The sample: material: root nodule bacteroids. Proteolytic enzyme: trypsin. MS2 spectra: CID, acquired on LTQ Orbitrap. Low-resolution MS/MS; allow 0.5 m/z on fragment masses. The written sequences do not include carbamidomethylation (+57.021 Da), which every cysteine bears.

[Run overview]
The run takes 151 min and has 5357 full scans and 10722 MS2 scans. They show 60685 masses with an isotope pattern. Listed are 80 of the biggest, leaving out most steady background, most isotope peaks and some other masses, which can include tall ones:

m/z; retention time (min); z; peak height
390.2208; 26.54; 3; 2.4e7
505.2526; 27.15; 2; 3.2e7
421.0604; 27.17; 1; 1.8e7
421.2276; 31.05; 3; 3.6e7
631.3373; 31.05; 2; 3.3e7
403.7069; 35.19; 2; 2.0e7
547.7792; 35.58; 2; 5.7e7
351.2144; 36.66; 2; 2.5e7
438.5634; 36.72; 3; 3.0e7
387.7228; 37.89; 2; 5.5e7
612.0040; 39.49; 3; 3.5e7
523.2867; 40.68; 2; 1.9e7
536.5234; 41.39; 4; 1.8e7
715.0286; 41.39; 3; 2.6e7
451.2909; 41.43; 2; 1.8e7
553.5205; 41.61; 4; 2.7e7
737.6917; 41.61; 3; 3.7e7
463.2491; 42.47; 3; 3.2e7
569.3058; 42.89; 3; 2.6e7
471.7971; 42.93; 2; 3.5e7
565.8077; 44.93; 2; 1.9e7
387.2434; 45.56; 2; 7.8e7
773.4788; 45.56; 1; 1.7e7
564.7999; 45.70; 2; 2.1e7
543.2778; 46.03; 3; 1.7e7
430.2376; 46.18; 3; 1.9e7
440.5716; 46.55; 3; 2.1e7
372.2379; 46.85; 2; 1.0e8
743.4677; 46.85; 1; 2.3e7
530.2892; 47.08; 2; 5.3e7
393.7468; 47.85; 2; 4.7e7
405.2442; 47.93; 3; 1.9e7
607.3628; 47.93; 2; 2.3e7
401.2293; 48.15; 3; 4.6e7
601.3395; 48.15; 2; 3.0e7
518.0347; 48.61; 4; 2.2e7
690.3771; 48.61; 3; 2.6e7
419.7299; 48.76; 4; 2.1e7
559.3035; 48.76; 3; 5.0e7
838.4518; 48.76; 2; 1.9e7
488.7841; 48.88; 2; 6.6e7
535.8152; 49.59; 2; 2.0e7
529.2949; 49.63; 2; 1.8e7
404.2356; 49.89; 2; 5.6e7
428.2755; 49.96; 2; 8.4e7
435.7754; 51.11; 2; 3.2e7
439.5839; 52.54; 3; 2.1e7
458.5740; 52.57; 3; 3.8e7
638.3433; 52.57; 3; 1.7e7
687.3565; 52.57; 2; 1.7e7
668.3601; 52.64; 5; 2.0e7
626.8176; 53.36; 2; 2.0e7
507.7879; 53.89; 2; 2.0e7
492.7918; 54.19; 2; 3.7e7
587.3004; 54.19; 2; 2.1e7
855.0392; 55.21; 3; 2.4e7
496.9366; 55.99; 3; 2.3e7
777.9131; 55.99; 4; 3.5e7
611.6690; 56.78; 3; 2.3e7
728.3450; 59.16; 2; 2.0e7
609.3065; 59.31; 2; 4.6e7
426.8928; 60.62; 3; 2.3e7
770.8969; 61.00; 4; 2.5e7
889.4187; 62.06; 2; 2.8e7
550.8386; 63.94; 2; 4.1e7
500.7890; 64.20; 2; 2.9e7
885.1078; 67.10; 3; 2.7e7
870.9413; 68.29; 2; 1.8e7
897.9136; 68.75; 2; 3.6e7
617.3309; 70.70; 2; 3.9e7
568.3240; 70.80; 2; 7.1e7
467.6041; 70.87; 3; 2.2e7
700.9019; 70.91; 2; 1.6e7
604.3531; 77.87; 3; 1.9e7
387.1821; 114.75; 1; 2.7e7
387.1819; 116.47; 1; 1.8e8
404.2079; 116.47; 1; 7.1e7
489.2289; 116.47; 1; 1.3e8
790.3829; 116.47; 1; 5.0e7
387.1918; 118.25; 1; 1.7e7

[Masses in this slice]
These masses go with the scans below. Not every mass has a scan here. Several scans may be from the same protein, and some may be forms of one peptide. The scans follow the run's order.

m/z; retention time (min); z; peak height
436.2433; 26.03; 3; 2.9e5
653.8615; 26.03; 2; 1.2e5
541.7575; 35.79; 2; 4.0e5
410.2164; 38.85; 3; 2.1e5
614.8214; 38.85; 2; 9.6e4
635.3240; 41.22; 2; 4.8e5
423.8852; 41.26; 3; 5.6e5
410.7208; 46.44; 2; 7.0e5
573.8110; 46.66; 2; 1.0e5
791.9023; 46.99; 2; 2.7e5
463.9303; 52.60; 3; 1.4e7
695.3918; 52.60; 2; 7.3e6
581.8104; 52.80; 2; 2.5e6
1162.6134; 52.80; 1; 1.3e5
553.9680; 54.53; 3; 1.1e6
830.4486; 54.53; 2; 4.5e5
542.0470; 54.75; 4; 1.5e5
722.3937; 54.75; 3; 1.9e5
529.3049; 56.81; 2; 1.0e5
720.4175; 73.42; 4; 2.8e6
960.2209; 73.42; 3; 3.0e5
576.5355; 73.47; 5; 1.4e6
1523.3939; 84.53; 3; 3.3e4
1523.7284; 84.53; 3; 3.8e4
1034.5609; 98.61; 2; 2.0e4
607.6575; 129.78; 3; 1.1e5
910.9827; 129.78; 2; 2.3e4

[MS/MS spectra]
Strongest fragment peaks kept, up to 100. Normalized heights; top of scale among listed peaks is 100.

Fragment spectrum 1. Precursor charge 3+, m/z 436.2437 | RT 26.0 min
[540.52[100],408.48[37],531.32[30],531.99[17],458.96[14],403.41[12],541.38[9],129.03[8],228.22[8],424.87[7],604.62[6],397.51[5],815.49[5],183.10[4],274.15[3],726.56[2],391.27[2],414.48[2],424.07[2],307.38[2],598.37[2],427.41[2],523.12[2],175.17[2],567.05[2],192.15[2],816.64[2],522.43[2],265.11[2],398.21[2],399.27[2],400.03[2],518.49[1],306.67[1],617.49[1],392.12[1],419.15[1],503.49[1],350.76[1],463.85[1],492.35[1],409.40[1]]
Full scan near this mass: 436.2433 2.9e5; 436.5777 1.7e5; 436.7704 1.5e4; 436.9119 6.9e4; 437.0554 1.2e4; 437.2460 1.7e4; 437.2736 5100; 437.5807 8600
Ranking:
1) VKYTPTNAKER (very strong, 99%)
Source protein: Amino acid ABC transporter substrate-bindnig protein (BA011_06185, A0A1B1C6D6)
What each peak is: y7 at 815.49; y7²⁺ at 408.48; y8²⁺ at 458.96; y9²⁺ at 540.52; y10²⁺ at 604.62; b2 at 228.22; b3 at 391.27; y3-H2O at 414.48; y9-H2O²⁺ at 531.32; y7 M+1 at 816.64

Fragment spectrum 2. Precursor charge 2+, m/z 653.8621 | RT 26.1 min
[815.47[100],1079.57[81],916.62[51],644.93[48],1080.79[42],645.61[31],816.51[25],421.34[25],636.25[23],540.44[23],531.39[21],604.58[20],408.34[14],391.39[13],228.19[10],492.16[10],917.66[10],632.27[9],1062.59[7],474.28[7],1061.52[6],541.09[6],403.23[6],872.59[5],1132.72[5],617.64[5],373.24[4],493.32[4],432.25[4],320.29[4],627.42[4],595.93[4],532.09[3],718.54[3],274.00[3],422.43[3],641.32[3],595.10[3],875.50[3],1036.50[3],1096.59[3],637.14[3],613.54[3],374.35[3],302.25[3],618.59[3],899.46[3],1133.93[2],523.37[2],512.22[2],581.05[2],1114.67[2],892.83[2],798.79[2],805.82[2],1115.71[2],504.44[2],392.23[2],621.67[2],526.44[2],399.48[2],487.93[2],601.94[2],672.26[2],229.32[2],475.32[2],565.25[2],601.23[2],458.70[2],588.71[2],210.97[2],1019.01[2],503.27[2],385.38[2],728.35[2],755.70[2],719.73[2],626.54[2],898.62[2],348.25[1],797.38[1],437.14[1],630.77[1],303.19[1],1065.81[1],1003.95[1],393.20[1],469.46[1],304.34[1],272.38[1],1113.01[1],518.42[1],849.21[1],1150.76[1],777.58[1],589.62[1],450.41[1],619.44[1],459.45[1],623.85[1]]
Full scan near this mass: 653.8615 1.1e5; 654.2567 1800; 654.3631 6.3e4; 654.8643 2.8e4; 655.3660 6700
The same neutral mass as scan 1, in a different charge state and at about the same time. Recurring here: that scan's b2, b3, y7, y7²⁺, y9²⁺ and y10²⁺.
Ranking:
1) VKYTPTNAKER (very strong, 99%)
Source protein: Amino acid ABC transporter substrate-bindnig protein (BA011_06185, A0A1B1C6D6)
What each peak is: y3 at 432.25; y6 at 718.54; y7 at 815.47; y7²⁺ at 408.34; y8 at 916.62; y9 at 1079.57; y9²⁺ at 540.44; y10²⁺ at 604.58; b2 at 228.19; b3 at 391.39; b4 at 492.16; b8 at 875.50; b10 at 1132.72; y8-NH3 at 899.46; y9-H2O at 1061.52; y9-NH3 at 1062.59; y9-H2O²⁺ at 531.39; b3-H2O at 373.24; b4-H2O at 474.28; b10-H2O at 1114.67; parent-H2O²⁺ at 644.93; b3 M+1 at 392.23; b4 M+1 at 493.32; y6 M+1 at 719.73; y7 M+1 at 816.51; y8 M+1 at 917.66

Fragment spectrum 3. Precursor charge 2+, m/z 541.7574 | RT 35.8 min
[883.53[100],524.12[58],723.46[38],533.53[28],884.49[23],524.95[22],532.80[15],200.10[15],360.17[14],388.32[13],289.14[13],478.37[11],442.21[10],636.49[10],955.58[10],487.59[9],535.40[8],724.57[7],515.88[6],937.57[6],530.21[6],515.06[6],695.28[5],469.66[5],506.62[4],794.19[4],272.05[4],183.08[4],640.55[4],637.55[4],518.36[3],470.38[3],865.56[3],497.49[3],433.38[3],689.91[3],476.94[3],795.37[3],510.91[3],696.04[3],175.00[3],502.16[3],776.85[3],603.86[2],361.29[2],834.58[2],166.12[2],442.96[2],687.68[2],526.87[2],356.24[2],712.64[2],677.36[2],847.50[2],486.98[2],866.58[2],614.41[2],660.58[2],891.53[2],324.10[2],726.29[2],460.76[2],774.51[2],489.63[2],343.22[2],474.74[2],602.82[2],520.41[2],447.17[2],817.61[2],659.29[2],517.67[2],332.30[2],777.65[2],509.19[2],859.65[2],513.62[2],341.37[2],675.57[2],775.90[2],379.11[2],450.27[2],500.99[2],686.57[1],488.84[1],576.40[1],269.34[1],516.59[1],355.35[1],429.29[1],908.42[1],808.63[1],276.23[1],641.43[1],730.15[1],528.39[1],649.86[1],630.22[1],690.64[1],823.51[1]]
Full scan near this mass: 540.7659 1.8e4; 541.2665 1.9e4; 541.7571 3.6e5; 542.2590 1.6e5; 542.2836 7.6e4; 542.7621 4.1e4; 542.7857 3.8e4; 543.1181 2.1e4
Ranking:
1) AQCSTFVNR (very strong, 99%)
Source protein: Peroxidase (PHAVU_006G129600g, V7BNF9, Phaseolus vulgaris)
What each peak is: y2 at 289.14; y3 at 388.32; y4 at 535.40; y5 at 636.49; y6 at 723.46; y7 at 883.53; y7²⁺ at 442.21; b2 at 200.10; b3 at 360.17; b6 at 695.28; y4-NH3 at 518.36; y7-H2O at 865.56; b2-NH3 at 183.08; b5-H2O at 530.21; b6-H2O at 677.36; b8-NH3 at 891.53; parent-H2O²⁺ at 532.80; b3 M+1 at 361.29; y5 M+1 at 637.55; y6 M+1 at 724.57; y7-H2O M+1 at 866.58; y7 M+1 at 884.49

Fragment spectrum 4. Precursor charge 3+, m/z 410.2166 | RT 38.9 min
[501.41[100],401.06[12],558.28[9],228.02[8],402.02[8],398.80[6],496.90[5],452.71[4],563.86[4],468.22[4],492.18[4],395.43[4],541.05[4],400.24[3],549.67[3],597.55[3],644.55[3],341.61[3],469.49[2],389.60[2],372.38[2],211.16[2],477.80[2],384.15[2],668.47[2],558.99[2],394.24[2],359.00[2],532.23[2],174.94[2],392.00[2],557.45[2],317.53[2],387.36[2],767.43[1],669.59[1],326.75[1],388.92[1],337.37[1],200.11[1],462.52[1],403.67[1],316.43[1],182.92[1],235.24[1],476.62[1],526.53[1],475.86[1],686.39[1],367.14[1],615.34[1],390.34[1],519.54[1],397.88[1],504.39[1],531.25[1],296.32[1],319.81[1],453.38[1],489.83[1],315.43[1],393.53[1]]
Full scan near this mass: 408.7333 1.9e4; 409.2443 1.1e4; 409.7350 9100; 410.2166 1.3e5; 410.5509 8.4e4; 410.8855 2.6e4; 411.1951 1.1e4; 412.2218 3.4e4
Ranking:
1) LNPHVAEGYTK (very strong, 99%)
Source protein: Aldo/keto reductase (A4U53_38265, A0A179BY04)
What each peak is: y4 at 468.22; y7²⁺ at 384.15; y8²⁺ at 452.71; y9²⁺ at 501.41; y10²⁺ at 558.28; b2 at 228.02; b2-NH3 at 211.16; b8-H2O²⁺ at 401.06

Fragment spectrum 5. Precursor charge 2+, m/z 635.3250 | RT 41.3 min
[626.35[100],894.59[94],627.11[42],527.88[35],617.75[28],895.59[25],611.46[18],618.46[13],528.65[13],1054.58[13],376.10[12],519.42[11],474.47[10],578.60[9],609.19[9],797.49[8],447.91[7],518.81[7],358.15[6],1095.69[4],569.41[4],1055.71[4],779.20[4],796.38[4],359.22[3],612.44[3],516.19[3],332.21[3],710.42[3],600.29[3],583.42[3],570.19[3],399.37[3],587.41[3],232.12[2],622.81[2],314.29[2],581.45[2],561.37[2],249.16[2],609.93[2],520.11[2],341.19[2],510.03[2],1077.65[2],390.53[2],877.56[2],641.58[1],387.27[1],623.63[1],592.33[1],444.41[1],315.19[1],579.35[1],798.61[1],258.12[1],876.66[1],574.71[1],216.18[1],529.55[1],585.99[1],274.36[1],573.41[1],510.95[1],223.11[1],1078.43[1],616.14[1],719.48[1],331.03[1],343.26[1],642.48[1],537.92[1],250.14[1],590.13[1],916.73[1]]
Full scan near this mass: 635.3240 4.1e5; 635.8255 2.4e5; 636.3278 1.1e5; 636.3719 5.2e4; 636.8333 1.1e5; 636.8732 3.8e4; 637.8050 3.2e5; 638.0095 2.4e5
Ranking:
1) NTCPSVHSIVR (very strong, 99%)
Source protein: Peroxidase (PHAVU_006G129600g, V7BNF9, Phaseolus vulgaris)
What each peak is: y4 at 474.47; y5 at 611.46; y6 at 710.42; y7 at 797.49; y7²⁺ at 399.37; y8 at 894.59; y8²⁺ at 447.91; y9 at 1054.58; y9²⁺ at 527.88; y10²⁺ at 578.60; b3 at 376.10; b7 at 796.38; b10 at 1095.69; y9-H2O²⁺ at 518.81; y10-H2O²⁺ at 569.41; b3-H2O at 358.15; parent-H2O²⁺ at 626.35; y5 M+1 at 612.44; y7 M+1 at 798.61; y8 M+1 at 895.59; y9 M+1 at 1055.71

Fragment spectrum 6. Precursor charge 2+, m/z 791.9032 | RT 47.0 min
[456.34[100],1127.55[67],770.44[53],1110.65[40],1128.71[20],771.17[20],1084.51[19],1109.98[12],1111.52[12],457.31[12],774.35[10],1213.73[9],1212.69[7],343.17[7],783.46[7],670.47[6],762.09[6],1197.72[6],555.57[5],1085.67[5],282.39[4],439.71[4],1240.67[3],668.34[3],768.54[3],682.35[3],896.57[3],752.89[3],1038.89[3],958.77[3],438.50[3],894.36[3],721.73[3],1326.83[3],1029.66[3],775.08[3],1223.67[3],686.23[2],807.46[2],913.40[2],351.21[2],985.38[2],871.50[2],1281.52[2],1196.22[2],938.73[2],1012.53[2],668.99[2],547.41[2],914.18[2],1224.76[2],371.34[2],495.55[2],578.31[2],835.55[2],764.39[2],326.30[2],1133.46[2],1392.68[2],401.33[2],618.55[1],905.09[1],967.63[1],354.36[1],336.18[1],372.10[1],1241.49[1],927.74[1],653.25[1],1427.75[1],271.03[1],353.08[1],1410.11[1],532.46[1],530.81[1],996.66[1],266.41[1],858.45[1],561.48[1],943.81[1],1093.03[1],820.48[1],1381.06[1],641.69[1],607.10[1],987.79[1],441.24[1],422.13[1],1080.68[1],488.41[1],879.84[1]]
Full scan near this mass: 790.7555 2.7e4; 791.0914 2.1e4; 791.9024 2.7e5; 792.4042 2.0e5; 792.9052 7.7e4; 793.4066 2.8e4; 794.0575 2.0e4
Ranking: unidentified

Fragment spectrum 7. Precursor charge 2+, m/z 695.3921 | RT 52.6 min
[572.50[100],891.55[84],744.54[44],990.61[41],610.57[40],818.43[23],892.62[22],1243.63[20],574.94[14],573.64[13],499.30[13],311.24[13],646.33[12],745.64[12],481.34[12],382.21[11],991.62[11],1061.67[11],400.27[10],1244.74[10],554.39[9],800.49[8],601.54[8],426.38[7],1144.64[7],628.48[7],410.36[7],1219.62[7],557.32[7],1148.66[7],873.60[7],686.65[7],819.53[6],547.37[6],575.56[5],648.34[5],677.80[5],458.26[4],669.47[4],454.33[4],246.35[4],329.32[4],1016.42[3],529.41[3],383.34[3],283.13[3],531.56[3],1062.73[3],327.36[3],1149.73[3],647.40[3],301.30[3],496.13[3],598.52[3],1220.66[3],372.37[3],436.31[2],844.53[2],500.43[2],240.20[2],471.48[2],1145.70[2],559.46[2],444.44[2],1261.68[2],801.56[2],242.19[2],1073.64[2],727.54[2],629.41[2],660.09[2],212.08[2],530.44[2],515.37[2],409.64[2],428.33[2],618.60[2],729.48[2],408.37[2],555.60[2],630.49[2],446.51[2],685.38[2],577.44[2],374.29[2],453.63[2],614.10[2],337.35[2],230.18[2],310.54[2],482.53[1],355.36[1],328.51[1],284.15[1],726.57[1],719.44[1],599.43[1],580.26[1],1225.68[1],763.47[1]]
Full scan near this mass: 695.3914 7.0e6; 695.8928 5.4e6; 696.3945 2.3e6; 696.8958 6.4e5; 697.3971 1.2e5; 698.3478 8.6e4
Ranking:
1) AVASAVFGDPTKVK (very strong, 99%)
Source protein: Amino acid ABC transporter substrate-bindnig protein (BA011_06185, A0A1B1C6D6)
What each peak is: y2 at 246.35; y5 at 572.50; y7 at 744.54; y8 at 891.55; y9 at 990.61; y10 at 1061.67; y11 at 1148.66; y11²⁺ at 574.94; y12 at 1219.62; y12²⁺ at 610.57; b4 at 329.32; b5 at 400.27; b6 at 499.30; b7 at 646.33; b9 at 818.43; b11 at 1016.42; b12 at 1144.64; b13 at 1243.63; y5-H2O at 554.39; y6-H2O at 669.47; y8-H2O at 873.60; b4-H2O at 311.24; b5-H2O at 382.21; b6-H2O at 481.34; b7-H2O at 628.48; b9-H2O at 800.49; a4 at 301.30; a5 at 372.37; a6 at 471.48; b5-H2O M+1 at 383.34; b6-H2O M+1 at 482.53; b6 M+1 at 500.43; y5 M+1 at 573.64; b7-H2O M+1 at 629.41; b7 M+1 at 647.40; y7 M+1 at 745.64; b9-H2O M+1 at 801.56; b9 M+1 at 819.53; y8 M+1 at 892.62; y9 M+1 at 991.62; y10 M+1 at 1062.73; b12 M+1 at 1145.70; y11 M+1 at 1149.73; y12 M+1 at 1220.66; b13 M+1 at 1244.74

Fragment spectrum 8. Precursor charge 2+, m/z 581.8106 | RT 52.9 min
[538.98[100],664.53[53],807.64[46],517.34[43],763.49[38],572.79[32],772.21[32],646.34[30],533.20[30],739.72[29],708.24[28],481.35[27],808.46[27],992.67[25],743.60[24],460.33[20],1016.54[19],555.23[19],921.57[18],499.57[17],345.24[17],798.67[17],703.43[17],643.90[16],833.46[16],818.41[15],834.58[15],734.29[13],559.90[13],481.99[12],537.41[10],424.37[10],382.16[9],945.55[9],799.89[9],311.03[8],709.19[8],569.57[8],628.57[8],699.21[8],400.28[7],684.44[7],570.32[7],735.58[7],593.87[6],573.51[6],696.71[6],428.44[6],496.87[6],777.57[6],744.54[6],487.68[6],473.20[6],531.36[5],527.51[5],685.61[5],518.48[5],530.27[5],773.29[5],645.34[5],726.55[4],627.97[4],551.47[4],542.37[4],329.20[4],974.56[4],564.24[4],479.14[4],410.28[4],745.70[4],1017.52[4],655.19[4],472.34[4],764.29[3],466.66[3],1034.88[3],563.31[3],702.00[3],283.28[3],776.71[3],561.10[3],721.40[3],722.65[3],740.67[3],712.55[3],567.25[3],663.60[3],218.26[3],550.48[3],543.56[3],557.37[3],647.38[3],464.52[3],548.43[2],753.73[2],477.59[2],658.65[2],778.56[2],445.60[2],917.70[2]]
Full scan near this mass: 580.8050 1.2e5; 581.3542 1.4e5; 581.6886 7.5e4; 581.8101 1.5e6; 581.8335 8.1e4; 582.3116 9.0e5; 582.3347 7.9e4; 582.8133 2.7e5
Relative to scan 7, the neutral mass is about 227.16 Da lighter. Shared peaks include scan 7's b4, b5, b9 and b11. Moved by the same mass: that scan's y5 to 345.24 (y3 here), y7 to 517.34 (y5 here), y8 to 664.53 (y6 here), y9 to 763.49 (y7 here), y11 to 921.57 (y9 here).
Ranking:
1) AVASAVFGDPTK (very strong, 99%)
Source protein: Amino acid ABC transporter substrate-bindnig protein (BA011_06185, A0A1B1C6D6)
What each peak is: y3 at 345.24; y4 at 460.33; y5 at 517.34; y6 at 664.53; y7 at 763.49; y9 at 921.57; y10 at 992.67; b4 at 329.20; b5 at 400.28; b8 at 703.43; b9 at 818.41; b11 at 1016.54; y10-H2O at 974.56; b6-H2O at 481.35; b5-H2O or y7²⁺ at 382.16; b7 or y6-H2O at 646.34; parent-H2O²⁺ at 572.79; y5 M+1 at 518.48; b11 M+1 at 1017.52

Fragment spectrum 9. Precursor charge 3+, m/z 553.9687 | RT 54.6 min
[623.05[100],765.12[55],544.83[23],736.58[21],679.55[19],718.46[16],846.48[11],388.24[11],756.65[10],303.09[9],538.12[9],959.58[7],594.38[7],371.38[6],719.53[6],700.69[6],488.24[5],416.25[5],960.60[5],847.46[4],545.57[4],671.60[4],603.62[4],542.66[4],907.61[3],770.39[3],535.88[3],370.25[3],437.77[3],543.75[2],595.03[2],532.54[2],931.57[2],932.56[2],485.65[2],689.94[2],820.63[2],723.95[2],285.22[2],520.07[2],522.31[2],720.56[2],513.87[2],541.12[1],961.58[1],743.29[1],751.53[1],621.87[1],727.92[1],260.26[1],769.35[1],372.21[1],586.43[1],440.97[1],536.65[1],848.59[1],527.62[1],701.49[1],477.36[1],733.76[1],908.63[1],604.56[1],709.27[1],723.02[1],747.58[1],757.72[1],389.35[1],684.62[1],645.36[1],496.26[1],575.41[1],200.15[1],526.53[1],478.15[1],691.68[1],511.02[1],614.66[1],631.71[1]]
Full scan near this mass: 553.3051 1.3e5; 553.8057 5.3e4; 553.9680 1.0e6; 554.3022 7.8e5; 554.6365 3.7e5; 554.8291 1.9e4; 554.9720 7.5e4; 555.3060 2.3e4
Ranking:
1) MGNIGVLTGSQGEIRK (very strong, 98%)
Source protein: Peroxidase (PHAVU_006G129600g, V7BNF9, Phaseolus vulgaris)
What each peak is: y8²⁺ at 437.77; y9²⁺ at 488.24; y10²⁺ at 544.83; y11²⁺ at 594.38; y14²⁺ at 736.58; y15²⁺ at 765.12; a4 at 388.24; b3 or y2 at 303.09; y12²⁺ or b13²⁺ at 623.05; y13²⁺ or b14²⁺ at 679.55

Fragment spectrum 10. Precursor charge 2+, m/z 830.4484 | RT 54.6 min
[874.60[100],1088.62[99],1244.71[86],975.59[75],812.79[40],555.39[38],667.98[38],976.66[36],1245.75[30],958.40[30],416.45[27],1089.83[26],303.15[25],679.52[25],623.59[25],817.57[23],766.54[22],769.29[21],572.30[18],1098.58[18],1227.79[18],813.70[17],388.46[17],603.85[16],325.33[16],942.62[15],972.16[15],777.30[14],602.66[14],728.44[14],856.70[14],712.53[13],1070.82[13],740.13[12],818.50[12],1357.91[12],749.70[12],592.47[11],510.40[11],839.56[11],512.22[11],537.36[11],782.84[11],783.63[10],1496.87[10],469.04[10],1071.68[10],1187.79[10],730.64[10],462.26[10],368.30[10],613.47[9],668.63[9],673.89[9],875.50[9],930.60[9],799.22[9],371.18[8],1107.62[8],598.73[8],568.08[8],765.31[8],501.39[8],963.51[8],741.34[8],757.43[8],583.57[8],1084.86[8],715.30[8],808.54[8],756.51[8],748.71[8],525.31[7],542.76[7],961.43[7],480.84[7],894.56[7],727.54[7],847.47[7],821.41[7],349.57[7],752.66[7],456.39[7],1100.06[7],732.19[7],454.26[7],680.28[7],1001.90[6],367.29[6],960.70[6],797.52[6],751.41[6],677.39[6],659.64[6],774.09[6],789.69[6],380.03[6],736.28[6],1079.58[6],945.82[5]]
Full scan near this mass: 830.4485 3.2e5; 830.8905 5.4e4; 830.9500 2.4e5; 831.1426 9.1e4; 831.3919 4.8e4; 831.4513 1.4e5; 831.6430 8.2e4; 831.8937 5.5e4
Ranking:
1) MGNIGVLTGSQGEIRK (very strong, 99%)
Source protein: Peroxidase (PHAVU_006G129600g, V7BNF9, Phaseolus vulgaris)
What each peak is: y3 at 416.45; y5 at 602.66; y6 at 730.64; y7 at 817.57; y8 at 874.60; y9 at 975.59; y10 at 1088.62; y11 at 1187.79; y12 at 1244.71; y13 at 1357.91; y13²⁺ at 679.52; y15²⁺ at 765.31; b6 at 572.30; b10 at 930.60; y6-H2O at 712.53; b5-NH3 at 456.39; b6-NH3 at 555.39; b12-NH3 at 1098.58; b15-NH3 at 1496.87; b3 or y2 at 303.15; y12-NH3 or b13-NH3 at 1227.79; parent-H2O²⁺ at 821.41; y7 M+1 at 818.50; y8 M+1 at 875.50; y9 M+1 at 976.66; y12 M+1 at 1245.75

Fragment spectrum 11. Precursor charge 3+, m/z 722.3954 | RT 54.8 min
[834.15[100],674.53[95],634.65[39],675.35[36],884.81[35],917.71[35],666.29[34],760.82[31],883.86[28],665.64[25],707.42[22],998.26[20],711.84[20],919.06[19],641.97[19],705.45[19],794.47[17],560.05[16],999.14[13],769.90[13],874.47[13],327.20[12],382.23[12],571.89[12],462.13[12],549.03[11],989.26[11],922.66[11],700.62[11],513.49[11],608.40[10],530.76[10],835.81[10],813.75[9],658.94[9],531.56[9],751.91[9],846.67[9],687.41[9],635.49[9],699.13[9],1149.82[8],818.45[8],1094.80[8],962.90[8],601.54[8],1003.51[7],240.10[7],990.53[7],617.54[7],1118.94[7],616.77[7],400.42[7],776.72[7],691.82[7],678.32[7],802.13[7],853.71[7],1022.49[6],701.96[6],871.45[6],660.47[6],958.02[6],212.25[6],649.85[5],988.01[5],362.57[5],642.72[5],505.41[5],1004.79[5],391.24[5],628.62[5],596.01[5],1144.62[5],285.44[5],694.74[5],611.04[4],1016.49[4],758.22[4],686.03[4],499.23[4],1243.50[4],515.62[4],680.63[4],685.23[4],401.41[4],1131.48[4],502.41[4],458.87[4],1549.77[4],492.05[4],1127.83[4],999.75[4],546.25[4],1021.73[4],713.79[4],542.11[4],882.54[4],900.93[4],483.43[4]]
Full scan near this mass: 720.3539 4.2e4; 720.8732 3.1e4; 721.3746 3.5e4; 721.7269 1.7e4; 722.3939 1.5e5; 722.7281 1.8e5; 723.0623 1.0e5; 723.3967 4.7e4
Relative to scan 7, this peptide measures about 775.39 Da heavier. Shared peaks include that scan's b6, b11 and b12. Moved by the same mass, divided by the ion's charge: scan 7's y2 to 1021.73 (y9 here), y12²⁺ to 998.26 (y19²⁺ here).
Ranking:
1) AVASAVFGDPTKVKYTPTNAK (very strong, 99%)
Source protein: Amino acid ABC transporter substrate-bindnig protein (BA011_06185, A0A1B1C6D6)
What each peak is: y7 at 794.47; y8 at 922.66; y8²⁺ at 462.13; y9 at 1021.73; y10 at 1149.82; y12²⁺ at 674.53; y14²⁺ at 760.82; y15²⁺ at 834.15; y16²⁺ at 883.86; y17²⁺ at 919.06; y19²⁺ at 998.26; y20³⁺ at 699.13; b6 at 499.23; b11 at 1016.49; b12 at 1144.62; b18²⁺ at 917.71; y9-H2O at 1003.51; y16-H2O²⁺ at 874.47; y19-H2O²⁺ at 989.26; b5-H2O at 382.23; y12-H2O²⁺ or y19³⁺ at 665.64; b9 or b16²⁺ at 818.45

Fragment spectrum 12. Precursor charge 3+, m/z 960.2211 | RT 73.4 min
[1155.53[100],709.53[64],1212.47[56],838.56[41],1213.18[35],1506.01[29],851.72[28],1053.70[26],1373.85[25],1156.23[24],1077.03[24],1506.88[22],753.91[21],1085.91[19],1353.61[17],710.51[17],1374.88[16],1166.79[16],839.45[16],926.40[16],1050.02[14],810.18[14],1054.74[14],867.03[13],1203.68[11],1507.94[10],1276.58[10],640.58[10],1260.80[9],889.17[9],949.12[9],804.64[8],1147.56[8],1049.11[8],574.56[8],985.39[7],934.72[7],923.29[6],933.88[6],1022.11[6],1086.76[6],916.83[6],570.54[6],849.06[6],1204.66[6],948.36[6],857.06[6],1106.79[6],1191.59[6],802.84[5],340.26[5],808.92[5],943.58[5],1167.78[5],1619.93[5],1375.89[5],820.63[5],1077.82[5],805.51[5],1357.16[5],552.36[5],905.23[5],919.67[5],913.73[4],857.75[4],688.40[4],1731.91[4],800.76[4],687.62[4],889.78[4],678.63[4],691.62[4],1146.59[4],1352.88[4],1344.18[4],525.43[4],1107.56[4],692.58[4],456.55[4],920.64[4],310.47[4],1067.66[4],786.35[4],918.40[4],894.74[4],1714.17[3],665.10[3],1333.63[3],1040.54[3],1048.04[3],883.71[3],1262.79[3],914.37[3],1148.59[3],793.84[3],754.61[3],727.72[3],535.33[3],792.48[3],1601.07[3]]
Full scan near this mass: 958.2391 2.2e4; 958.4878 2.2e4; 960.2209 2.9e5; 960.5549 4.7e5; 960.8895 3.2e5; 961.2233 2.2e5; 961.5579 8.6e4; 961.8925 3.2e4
Ranking:
1) LTLKNPDEHVILPEIISKEPLGPAVR (very strong, 99%)
Source protein: Amino acid ABC transporter substrate-bindnig protein (BA011_06185, A0A1B1C6D6)
What each peak is: y7 at 709.53; y8 at 838.56; y10 at 1053.70; y11 at 1166.79; y12²⁺ at 640.58; y14 at 1506.01; y14²⁺ at 753.91; y15²⁺ at 810.18; y19²⁺ at 1049.11; y20²⁺ at 1106.79; y21²⁺ at 1155.53; y22²⁺ at 1212.47; y23²⁺ at 1276.58; y24³⁺ at 889.17; b5 at 570.54; b10 at 1147.56; b11 at 1260.80; b12 at 1373.85; b12²⁺ at 687.62; b15²⁺ at 857.06; b16²⁺ at 913.73; b19²⁺ at 1085.91; b25²⁺ at 1352.88; y8-H2O at 820.63; y12-NH3 at 1262.79; b19-H2O²⁺ or b19-NH3²⁺ at 1077.03; y7 M+1 at 710.51; y8 M+1 at 839.45; y10 M+1 at 1054.74; b10 M+1 at 1148.59; y11 M+1 at 1167.78; b12 M+1 at 1374.88; y14 M+1 at 1506.88

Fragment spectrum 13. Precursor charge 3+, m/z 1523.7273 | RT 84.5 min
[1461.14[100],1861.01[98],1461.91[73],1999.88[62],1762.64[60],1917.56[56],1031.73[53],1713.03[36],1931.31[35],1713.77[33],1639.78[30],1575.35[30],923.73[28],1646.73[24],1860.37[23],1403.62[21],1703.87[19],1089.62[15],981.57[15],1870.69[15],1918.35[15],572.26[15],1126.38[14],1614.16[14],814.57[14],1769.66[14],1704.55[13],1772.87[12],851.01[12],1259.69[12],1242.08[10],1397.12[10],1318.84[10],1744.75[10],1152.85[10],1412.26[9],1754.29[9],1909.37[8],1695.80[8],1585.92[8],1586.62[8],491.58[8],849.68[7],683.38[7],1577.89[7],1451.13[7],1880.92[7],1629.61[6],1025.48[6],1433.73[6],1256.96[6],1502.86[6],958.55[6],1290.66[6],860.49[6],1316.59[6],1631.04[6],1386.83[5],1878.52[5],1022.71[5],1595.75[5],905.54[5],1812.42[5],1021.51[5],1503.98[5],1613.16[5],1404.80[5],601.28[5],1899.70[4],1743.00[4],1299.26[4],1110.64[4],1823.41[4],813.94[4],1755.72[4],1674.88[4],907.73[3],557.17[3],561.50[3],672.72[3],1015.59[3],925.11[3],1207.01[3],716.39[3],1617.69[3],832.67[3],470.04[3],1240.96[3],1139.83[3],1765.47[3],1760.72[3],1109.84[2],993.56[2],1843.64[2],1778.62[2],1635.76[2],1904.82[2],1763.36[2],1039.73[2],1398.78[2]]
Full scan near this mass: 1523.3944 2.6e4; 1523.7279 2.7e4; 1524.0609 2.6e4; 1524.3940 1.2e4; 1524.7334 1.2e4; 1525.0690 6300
Ranking:
1) TNNLQYNPVVFENLPEVN(deam)AAYDAGRCDVYTTDQSGLYSLR picked at isotope +1 (weak, 50%)
2) TNNLQYNPVVFEN(deam)LPEVNAAYDAGRCDVYTTDQSGLYSLR picked at isotope +1 (very weak, 30%)
3) TNNLQYNPVVFENLPEVNAAYDAGRCDVYTTDQ(deam)SGLYSLR picked at isotope +1 (very weak, 10%)
Source protein: Amino acid ABC transporter substrate-bindnig protein (BA011_06185, A0A1B1C6D6)
What each peak is (best match): y8 at 923.73; y12 at 1403.62; y13 at 1502.86; y14 at 1617.69; y18²⁺ at 1031.73; y23²⁺ at 1299.26; y28²⁺ at 1575.35; y29²⁺ at 1639.78; y30²⁺ at 1713.03; y31²⁺ at 1762.64; y32²⁺ at 1812.42; y33²⁺ at 1861.01; y34²⁺ at 1917.56; y35²⁺ at 1999.88; b10²⁺ at 572.26; b11 at 1290.66; b14 at 1646.73; b32²⁺ at 1823.41; b34²⁺ at 1931.31; y8-H2O at 905.54; y9-NH3 at 1021.51; y15-NH3 at 1760.72; b6-H2O at 716.39; b10-NH3 at 1126.38; y30-H2O²⁺ or y30-NH3²⁺ at 1704.55; y31-NH3²⁺ or y31-H2O²⁺ at 1754.29; y34-NH3²⁺ or y34-H2O²⁺ at 1909.37; y12 M+1 at 1404.80; y13 M+1 at 1503.98

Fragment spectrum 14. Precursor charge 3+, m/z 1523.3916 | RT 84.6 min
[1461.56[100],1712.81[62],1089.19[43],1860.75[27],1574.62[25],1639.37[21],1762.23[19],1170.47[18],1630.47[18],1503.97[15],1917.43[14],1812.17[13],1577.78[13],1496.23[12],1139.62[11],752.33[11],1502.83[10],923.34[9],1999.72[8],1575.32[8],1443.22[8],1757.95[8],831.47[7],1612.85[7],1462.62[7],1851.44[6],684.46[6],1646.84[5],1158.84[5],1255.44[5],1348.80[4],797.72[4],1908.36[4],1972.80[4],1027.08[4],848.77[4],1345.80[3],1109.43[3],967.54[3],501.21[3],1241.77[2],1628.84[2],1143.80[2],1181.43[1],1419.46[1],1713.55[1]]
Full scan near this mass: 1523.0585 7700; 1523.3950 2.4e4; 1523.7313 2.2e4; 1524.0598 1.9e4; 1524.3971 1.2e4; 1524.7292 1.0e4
Ranking:
1) TNNLQYNPVVFENLPEVNAAYDAGRCDVYTTDQSGLYSLR picked at isotope +1 (strong, 85%)
2) other (very weak, 15%)
Source protein: Amino acid ABC transporter substrate-bindnig protein (BA011_06185, A0A1B1C6D6)
What each peak is: y8 at 923.34; y10 at 1139.62; y13 at 1502.83; y13²⁺ at 752.33; y16²⁺ at 967.54; y19²⁺ at 1089.19; y20²⁺ at 1170.47; y22²⁺ at 1241.77; y26²⁺ at 1461.56; y28²⁺ at 1574.62; y29²⁺ at 1639.37; y30²⁺ at 1712.81; y31²⁺ at 1762.23; y32²⁺ at 1812.17; y33²⁺ at 1860.75; y34²⁺ at 1917.43; b10 at 1143.80; b14 at 1646.84; y29-H2O²⁺ at 1630.47; y33-H2O²⁺ at 1851.44; y34-H2O²⁺ at 1908.36; b7-NH3 at 831.47; b14-H2O at 1628.84

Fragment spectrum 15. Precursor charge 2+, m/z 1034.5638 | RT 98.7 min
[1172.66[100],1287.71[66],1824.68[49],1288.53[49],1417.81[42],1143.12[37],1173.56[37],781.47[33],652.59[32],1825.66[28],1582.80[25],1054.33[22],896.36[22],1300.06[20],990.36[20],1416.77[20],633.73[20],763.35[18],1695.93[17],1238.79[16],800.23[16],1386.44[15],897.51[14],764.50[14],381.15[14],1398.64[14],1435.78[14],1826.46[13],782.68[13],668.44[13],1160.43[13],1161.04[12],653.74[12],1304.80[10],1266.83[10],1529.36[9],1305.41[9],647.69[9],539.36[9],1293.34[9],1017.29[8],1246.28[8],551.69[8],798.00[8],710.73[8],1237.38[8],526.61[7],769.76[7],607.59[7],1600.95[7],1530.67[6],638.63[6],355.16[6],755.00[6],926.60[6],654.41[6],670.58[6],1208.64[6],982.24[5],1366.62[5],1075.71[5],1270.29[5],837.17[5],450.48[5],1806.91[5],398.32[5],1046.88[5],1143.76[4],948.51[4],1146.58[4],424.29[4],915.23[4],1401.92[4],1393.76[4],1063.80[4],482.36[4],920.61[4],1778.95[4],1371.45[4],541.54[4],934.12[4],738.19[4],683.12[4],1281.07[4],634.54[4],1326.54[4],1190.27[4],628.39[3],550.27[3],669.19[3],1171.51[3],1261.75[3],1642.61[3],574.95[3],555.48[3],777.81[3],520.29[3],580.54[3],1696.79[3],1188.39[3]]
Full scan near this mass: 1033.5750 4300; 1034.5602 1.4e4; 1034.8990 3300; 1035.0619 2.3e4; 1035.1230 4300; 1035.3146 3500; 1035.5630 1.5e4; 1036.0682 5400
Ranking:
1) GLLIAAIEDPDPVMFLEPK (very strong, 99%)
Source protein: 3-methyl-2-oxobutanoate dehydrogenase (2-methylpropanoyl-transferring) (A4U53_13620, A0A179BY88)
What each peak is: y9 at 1075.71; y10 at 1172.66; y11 at 1287.71; y12 at 1416.77; y14 at 1600.95; b6 at 539.36; b7 at 652.59; b8 at 781.47; b9 at 896.36; b13 at 1304.80; b14 at 1435.78; b15 at 1582.80; b16 at 1695.93; y3-H2O at 355.16; y12-H2O at 1398.64; b5-H2O at 450.48; b8-H2O at 763.35; b14-H2O at 1417.81; b17-H2O at 1806.91; b7 M+1 at 653.74; b9 M+1 at 897.51; y10 M+1 at 1173.56; y11 M+1 at 1288.53; b16 M+1 at 1696.79

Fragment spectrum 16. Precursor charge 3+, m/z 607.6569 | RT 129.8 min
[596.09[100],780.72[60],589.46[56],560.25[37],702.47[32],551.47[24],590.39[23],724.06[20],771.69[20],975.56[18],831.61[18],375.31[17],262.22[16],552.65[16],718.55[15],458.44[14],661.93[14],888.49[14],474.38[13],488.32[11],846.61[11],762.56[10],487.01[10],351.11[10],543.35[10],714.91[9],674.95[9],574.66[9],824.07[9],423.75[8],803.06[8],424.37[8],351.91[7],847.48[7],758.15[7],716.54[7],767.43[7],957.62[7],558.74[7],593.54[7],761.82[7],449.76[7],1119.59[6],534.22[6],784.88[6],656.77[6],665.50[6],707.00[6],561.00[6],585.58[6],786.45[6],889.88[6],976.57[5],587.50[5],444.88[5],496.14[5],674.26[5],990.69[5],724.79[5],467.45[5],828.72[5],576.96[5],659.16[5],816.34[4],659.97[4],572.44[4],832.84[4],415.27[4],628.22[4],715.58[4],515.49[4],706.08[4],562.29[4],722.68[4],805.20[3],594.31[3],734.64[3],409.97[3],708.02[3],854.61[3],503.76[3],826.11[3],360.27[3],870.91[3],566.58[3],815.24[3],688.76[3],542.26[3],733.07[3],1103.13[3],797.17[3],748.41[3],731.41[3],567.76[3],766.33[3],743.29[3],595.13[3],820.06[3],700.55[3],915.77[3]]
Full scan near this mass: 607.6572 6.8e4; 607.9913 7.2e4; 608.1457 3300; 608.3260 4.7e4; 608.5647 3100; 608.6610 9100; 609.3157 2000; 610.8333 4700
Ranking:
1) ERFTALQSGEIDVLSR (very strong, 99%)
Source protein: Amino acid ABC transporter substrate-bindnig protein (BA011_06185, A0A1B1C6D6)
What each peak is: y2 at 262.22; y3 at 375.31; y4 at 474.38; y5 at 589.46; y6 at 702.47; y7 at 831.61; y8 at 888.49; y9 at 975.56; y9²⁺ at 488.32; b6 at 718.55; b7²⁺ at 423.75; b10 at 1119.59; b10²⁺ at 560.25; b13²⁺ at 724.06; b14²⁺ at 780.72; b15²⁺ at 824.07; y10-H2O²⁺ at 543.35; b8-H2O²⁺ at 458.44; b9-H2O²⁺ at 487.01; b10-H2O²⁺ at 551.47; b13-H2O²⁺ at 714.91; b14-H2O²⁺ at 771.69; b7 or y15²⁺ at 846.61; y5 M+1 at 590.39; y9 M+1 at 976.57

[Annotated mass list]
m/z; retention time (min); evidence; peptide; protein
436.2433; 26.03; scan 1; VKYTPTNAKER; Amino acid ABC transporter substrate-bindnig protein (A0A1B1C6D6)
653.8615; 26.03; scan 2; VKYTPTNAKER; Amino acid ABC transporter substrate-bindnig protein (A0A1B1C6D6)
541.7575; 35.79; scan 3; AQCSTFVNR; Peroxidase (V7BNF9)
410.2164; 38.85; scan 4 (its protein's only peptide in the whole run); LNPHVAEGYTK; Aldo/keto reductase (A0A179BY04) (rests on one peptide)
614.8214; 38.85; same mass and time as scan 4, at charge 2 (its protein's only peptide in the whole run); LNPHVAEGYTK; Aldo/keto reductase (A0A179BY04) (rests on one peptide)
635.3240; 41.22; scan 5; NTCPSVHSIVR; Peroxidase (V7BNF9)
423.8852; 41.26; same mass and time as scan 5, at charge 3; NTCPSVHSIVR; Peroxidase (V7BNF9)
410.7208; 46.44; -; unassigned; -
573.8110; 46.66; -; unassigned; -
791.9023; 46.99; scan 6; unassigned; -
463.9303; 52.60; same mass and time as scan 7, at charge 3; AVASAVFGDPTKVK; Amino acid ABC transporter substrate-bindnig protein (A0A1B1C6D6)
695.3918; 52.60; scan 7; AVASAVFGDPTKVK; Amino acid ABC transporter substrate-bindnig protein (A0A1B1C6D6)
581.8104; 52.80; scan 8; AVASAVFGDPTK; Amino acid ABC transporter substrate-bindnig protein (A0A1B1C6D6)
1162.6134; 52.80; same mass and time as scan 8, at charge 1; AVASAVFGDPTK; Amino acid ABC transporter substrate-bindnig protein (A0A1B1C6D6)
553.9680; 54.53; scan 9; MGNIGVLTGSQGEIRK; Peroxidase (V7BNF9)
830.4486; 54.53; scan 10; MGNIGVLTGSQGEIRK; Peroxidase (V7BNF9)
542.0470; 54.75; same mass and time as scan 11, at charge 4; AVASAVFGDPTKVKYTPTNAK; Amino acid ABC transporter substrate-bindnig protein (A0A1B1C6D6)
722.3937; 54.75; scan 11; AVASAVFGDPTKVKYTPTNAK; Amino acid ABC transporter substrate-bindnig protein (A0A1B1C6D6)
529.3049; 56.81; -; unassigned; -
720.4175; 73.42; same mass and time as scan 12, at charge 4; LTLKNPDEHVILPEIISKEPLGPAVR; Amino acid ABC transporter substrate-bindnig protein (A0A1B1C6D6)
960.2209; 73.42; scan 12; LTLKNPDEHVILPEIISKEPLGPAVR; Amino acid ABC transporter substrate-bindnig protein (A0A1B1C6D6)
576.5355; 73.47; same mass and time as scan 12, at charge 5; LTLKNPDEHVILPEIISKEPLGPAVR; Amino acid ABC transporter substrate-bindnig protein (A0A1B1C6D6)
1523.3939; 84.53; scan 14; TNNLQYNPVVFENLPEVNAAYDAGRCDVYTTDQSGLYSLR picked at isotope +1; Amino acid ABC transporter substrate-bindnig protein (A0A1B1C6D6)
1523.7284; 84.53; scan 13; TNNLQYNPVVFENLPEVN(deam)AAYDAGRCDVYTTDQSGLYSLR picked at isotope +1 (uncertain); Amino acid ABC transporter substrate-bindnig protein (A0A1B1C6D6)
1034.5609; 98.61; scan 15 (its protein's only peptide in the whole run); GLLIAAIEDPDPVMFLEPK; 3-methyl-2-oxobutanoate dehydrogenase (2-methylpropanoyl-transferring) (A0A179BY88) (rests on one peptide)
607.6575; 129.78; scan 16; ERFTALQSGEIDVLSR; Amino acid ABC transporter substrate-bindnig protein (A0A1B1C6D6)
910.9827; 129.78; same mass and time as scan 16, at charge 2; ERFTALQSGEIDVLSR; Amino acid ABC transporter substrate-bindnig protein (A0A1B1C6D6)

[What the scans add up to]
- Scans 1, 2, 7, 8, 11, 12, 13, 14 and 16: 7 peptides of Amino acid ABC transporter substrate-bindnig protein (BA011_06185, A0A1B1C6D6). These scans cover residues 66-102 and 166-231 of its 341 residues.
- Scans 3, 5, 9 and 10: 3 peptides of Peroxidase (PHAVU_006G129600g, V7BNF9, Phaseolus vulgaris). These scans cover residues 36-46, 201-209 and 309-324 of its 353 residues.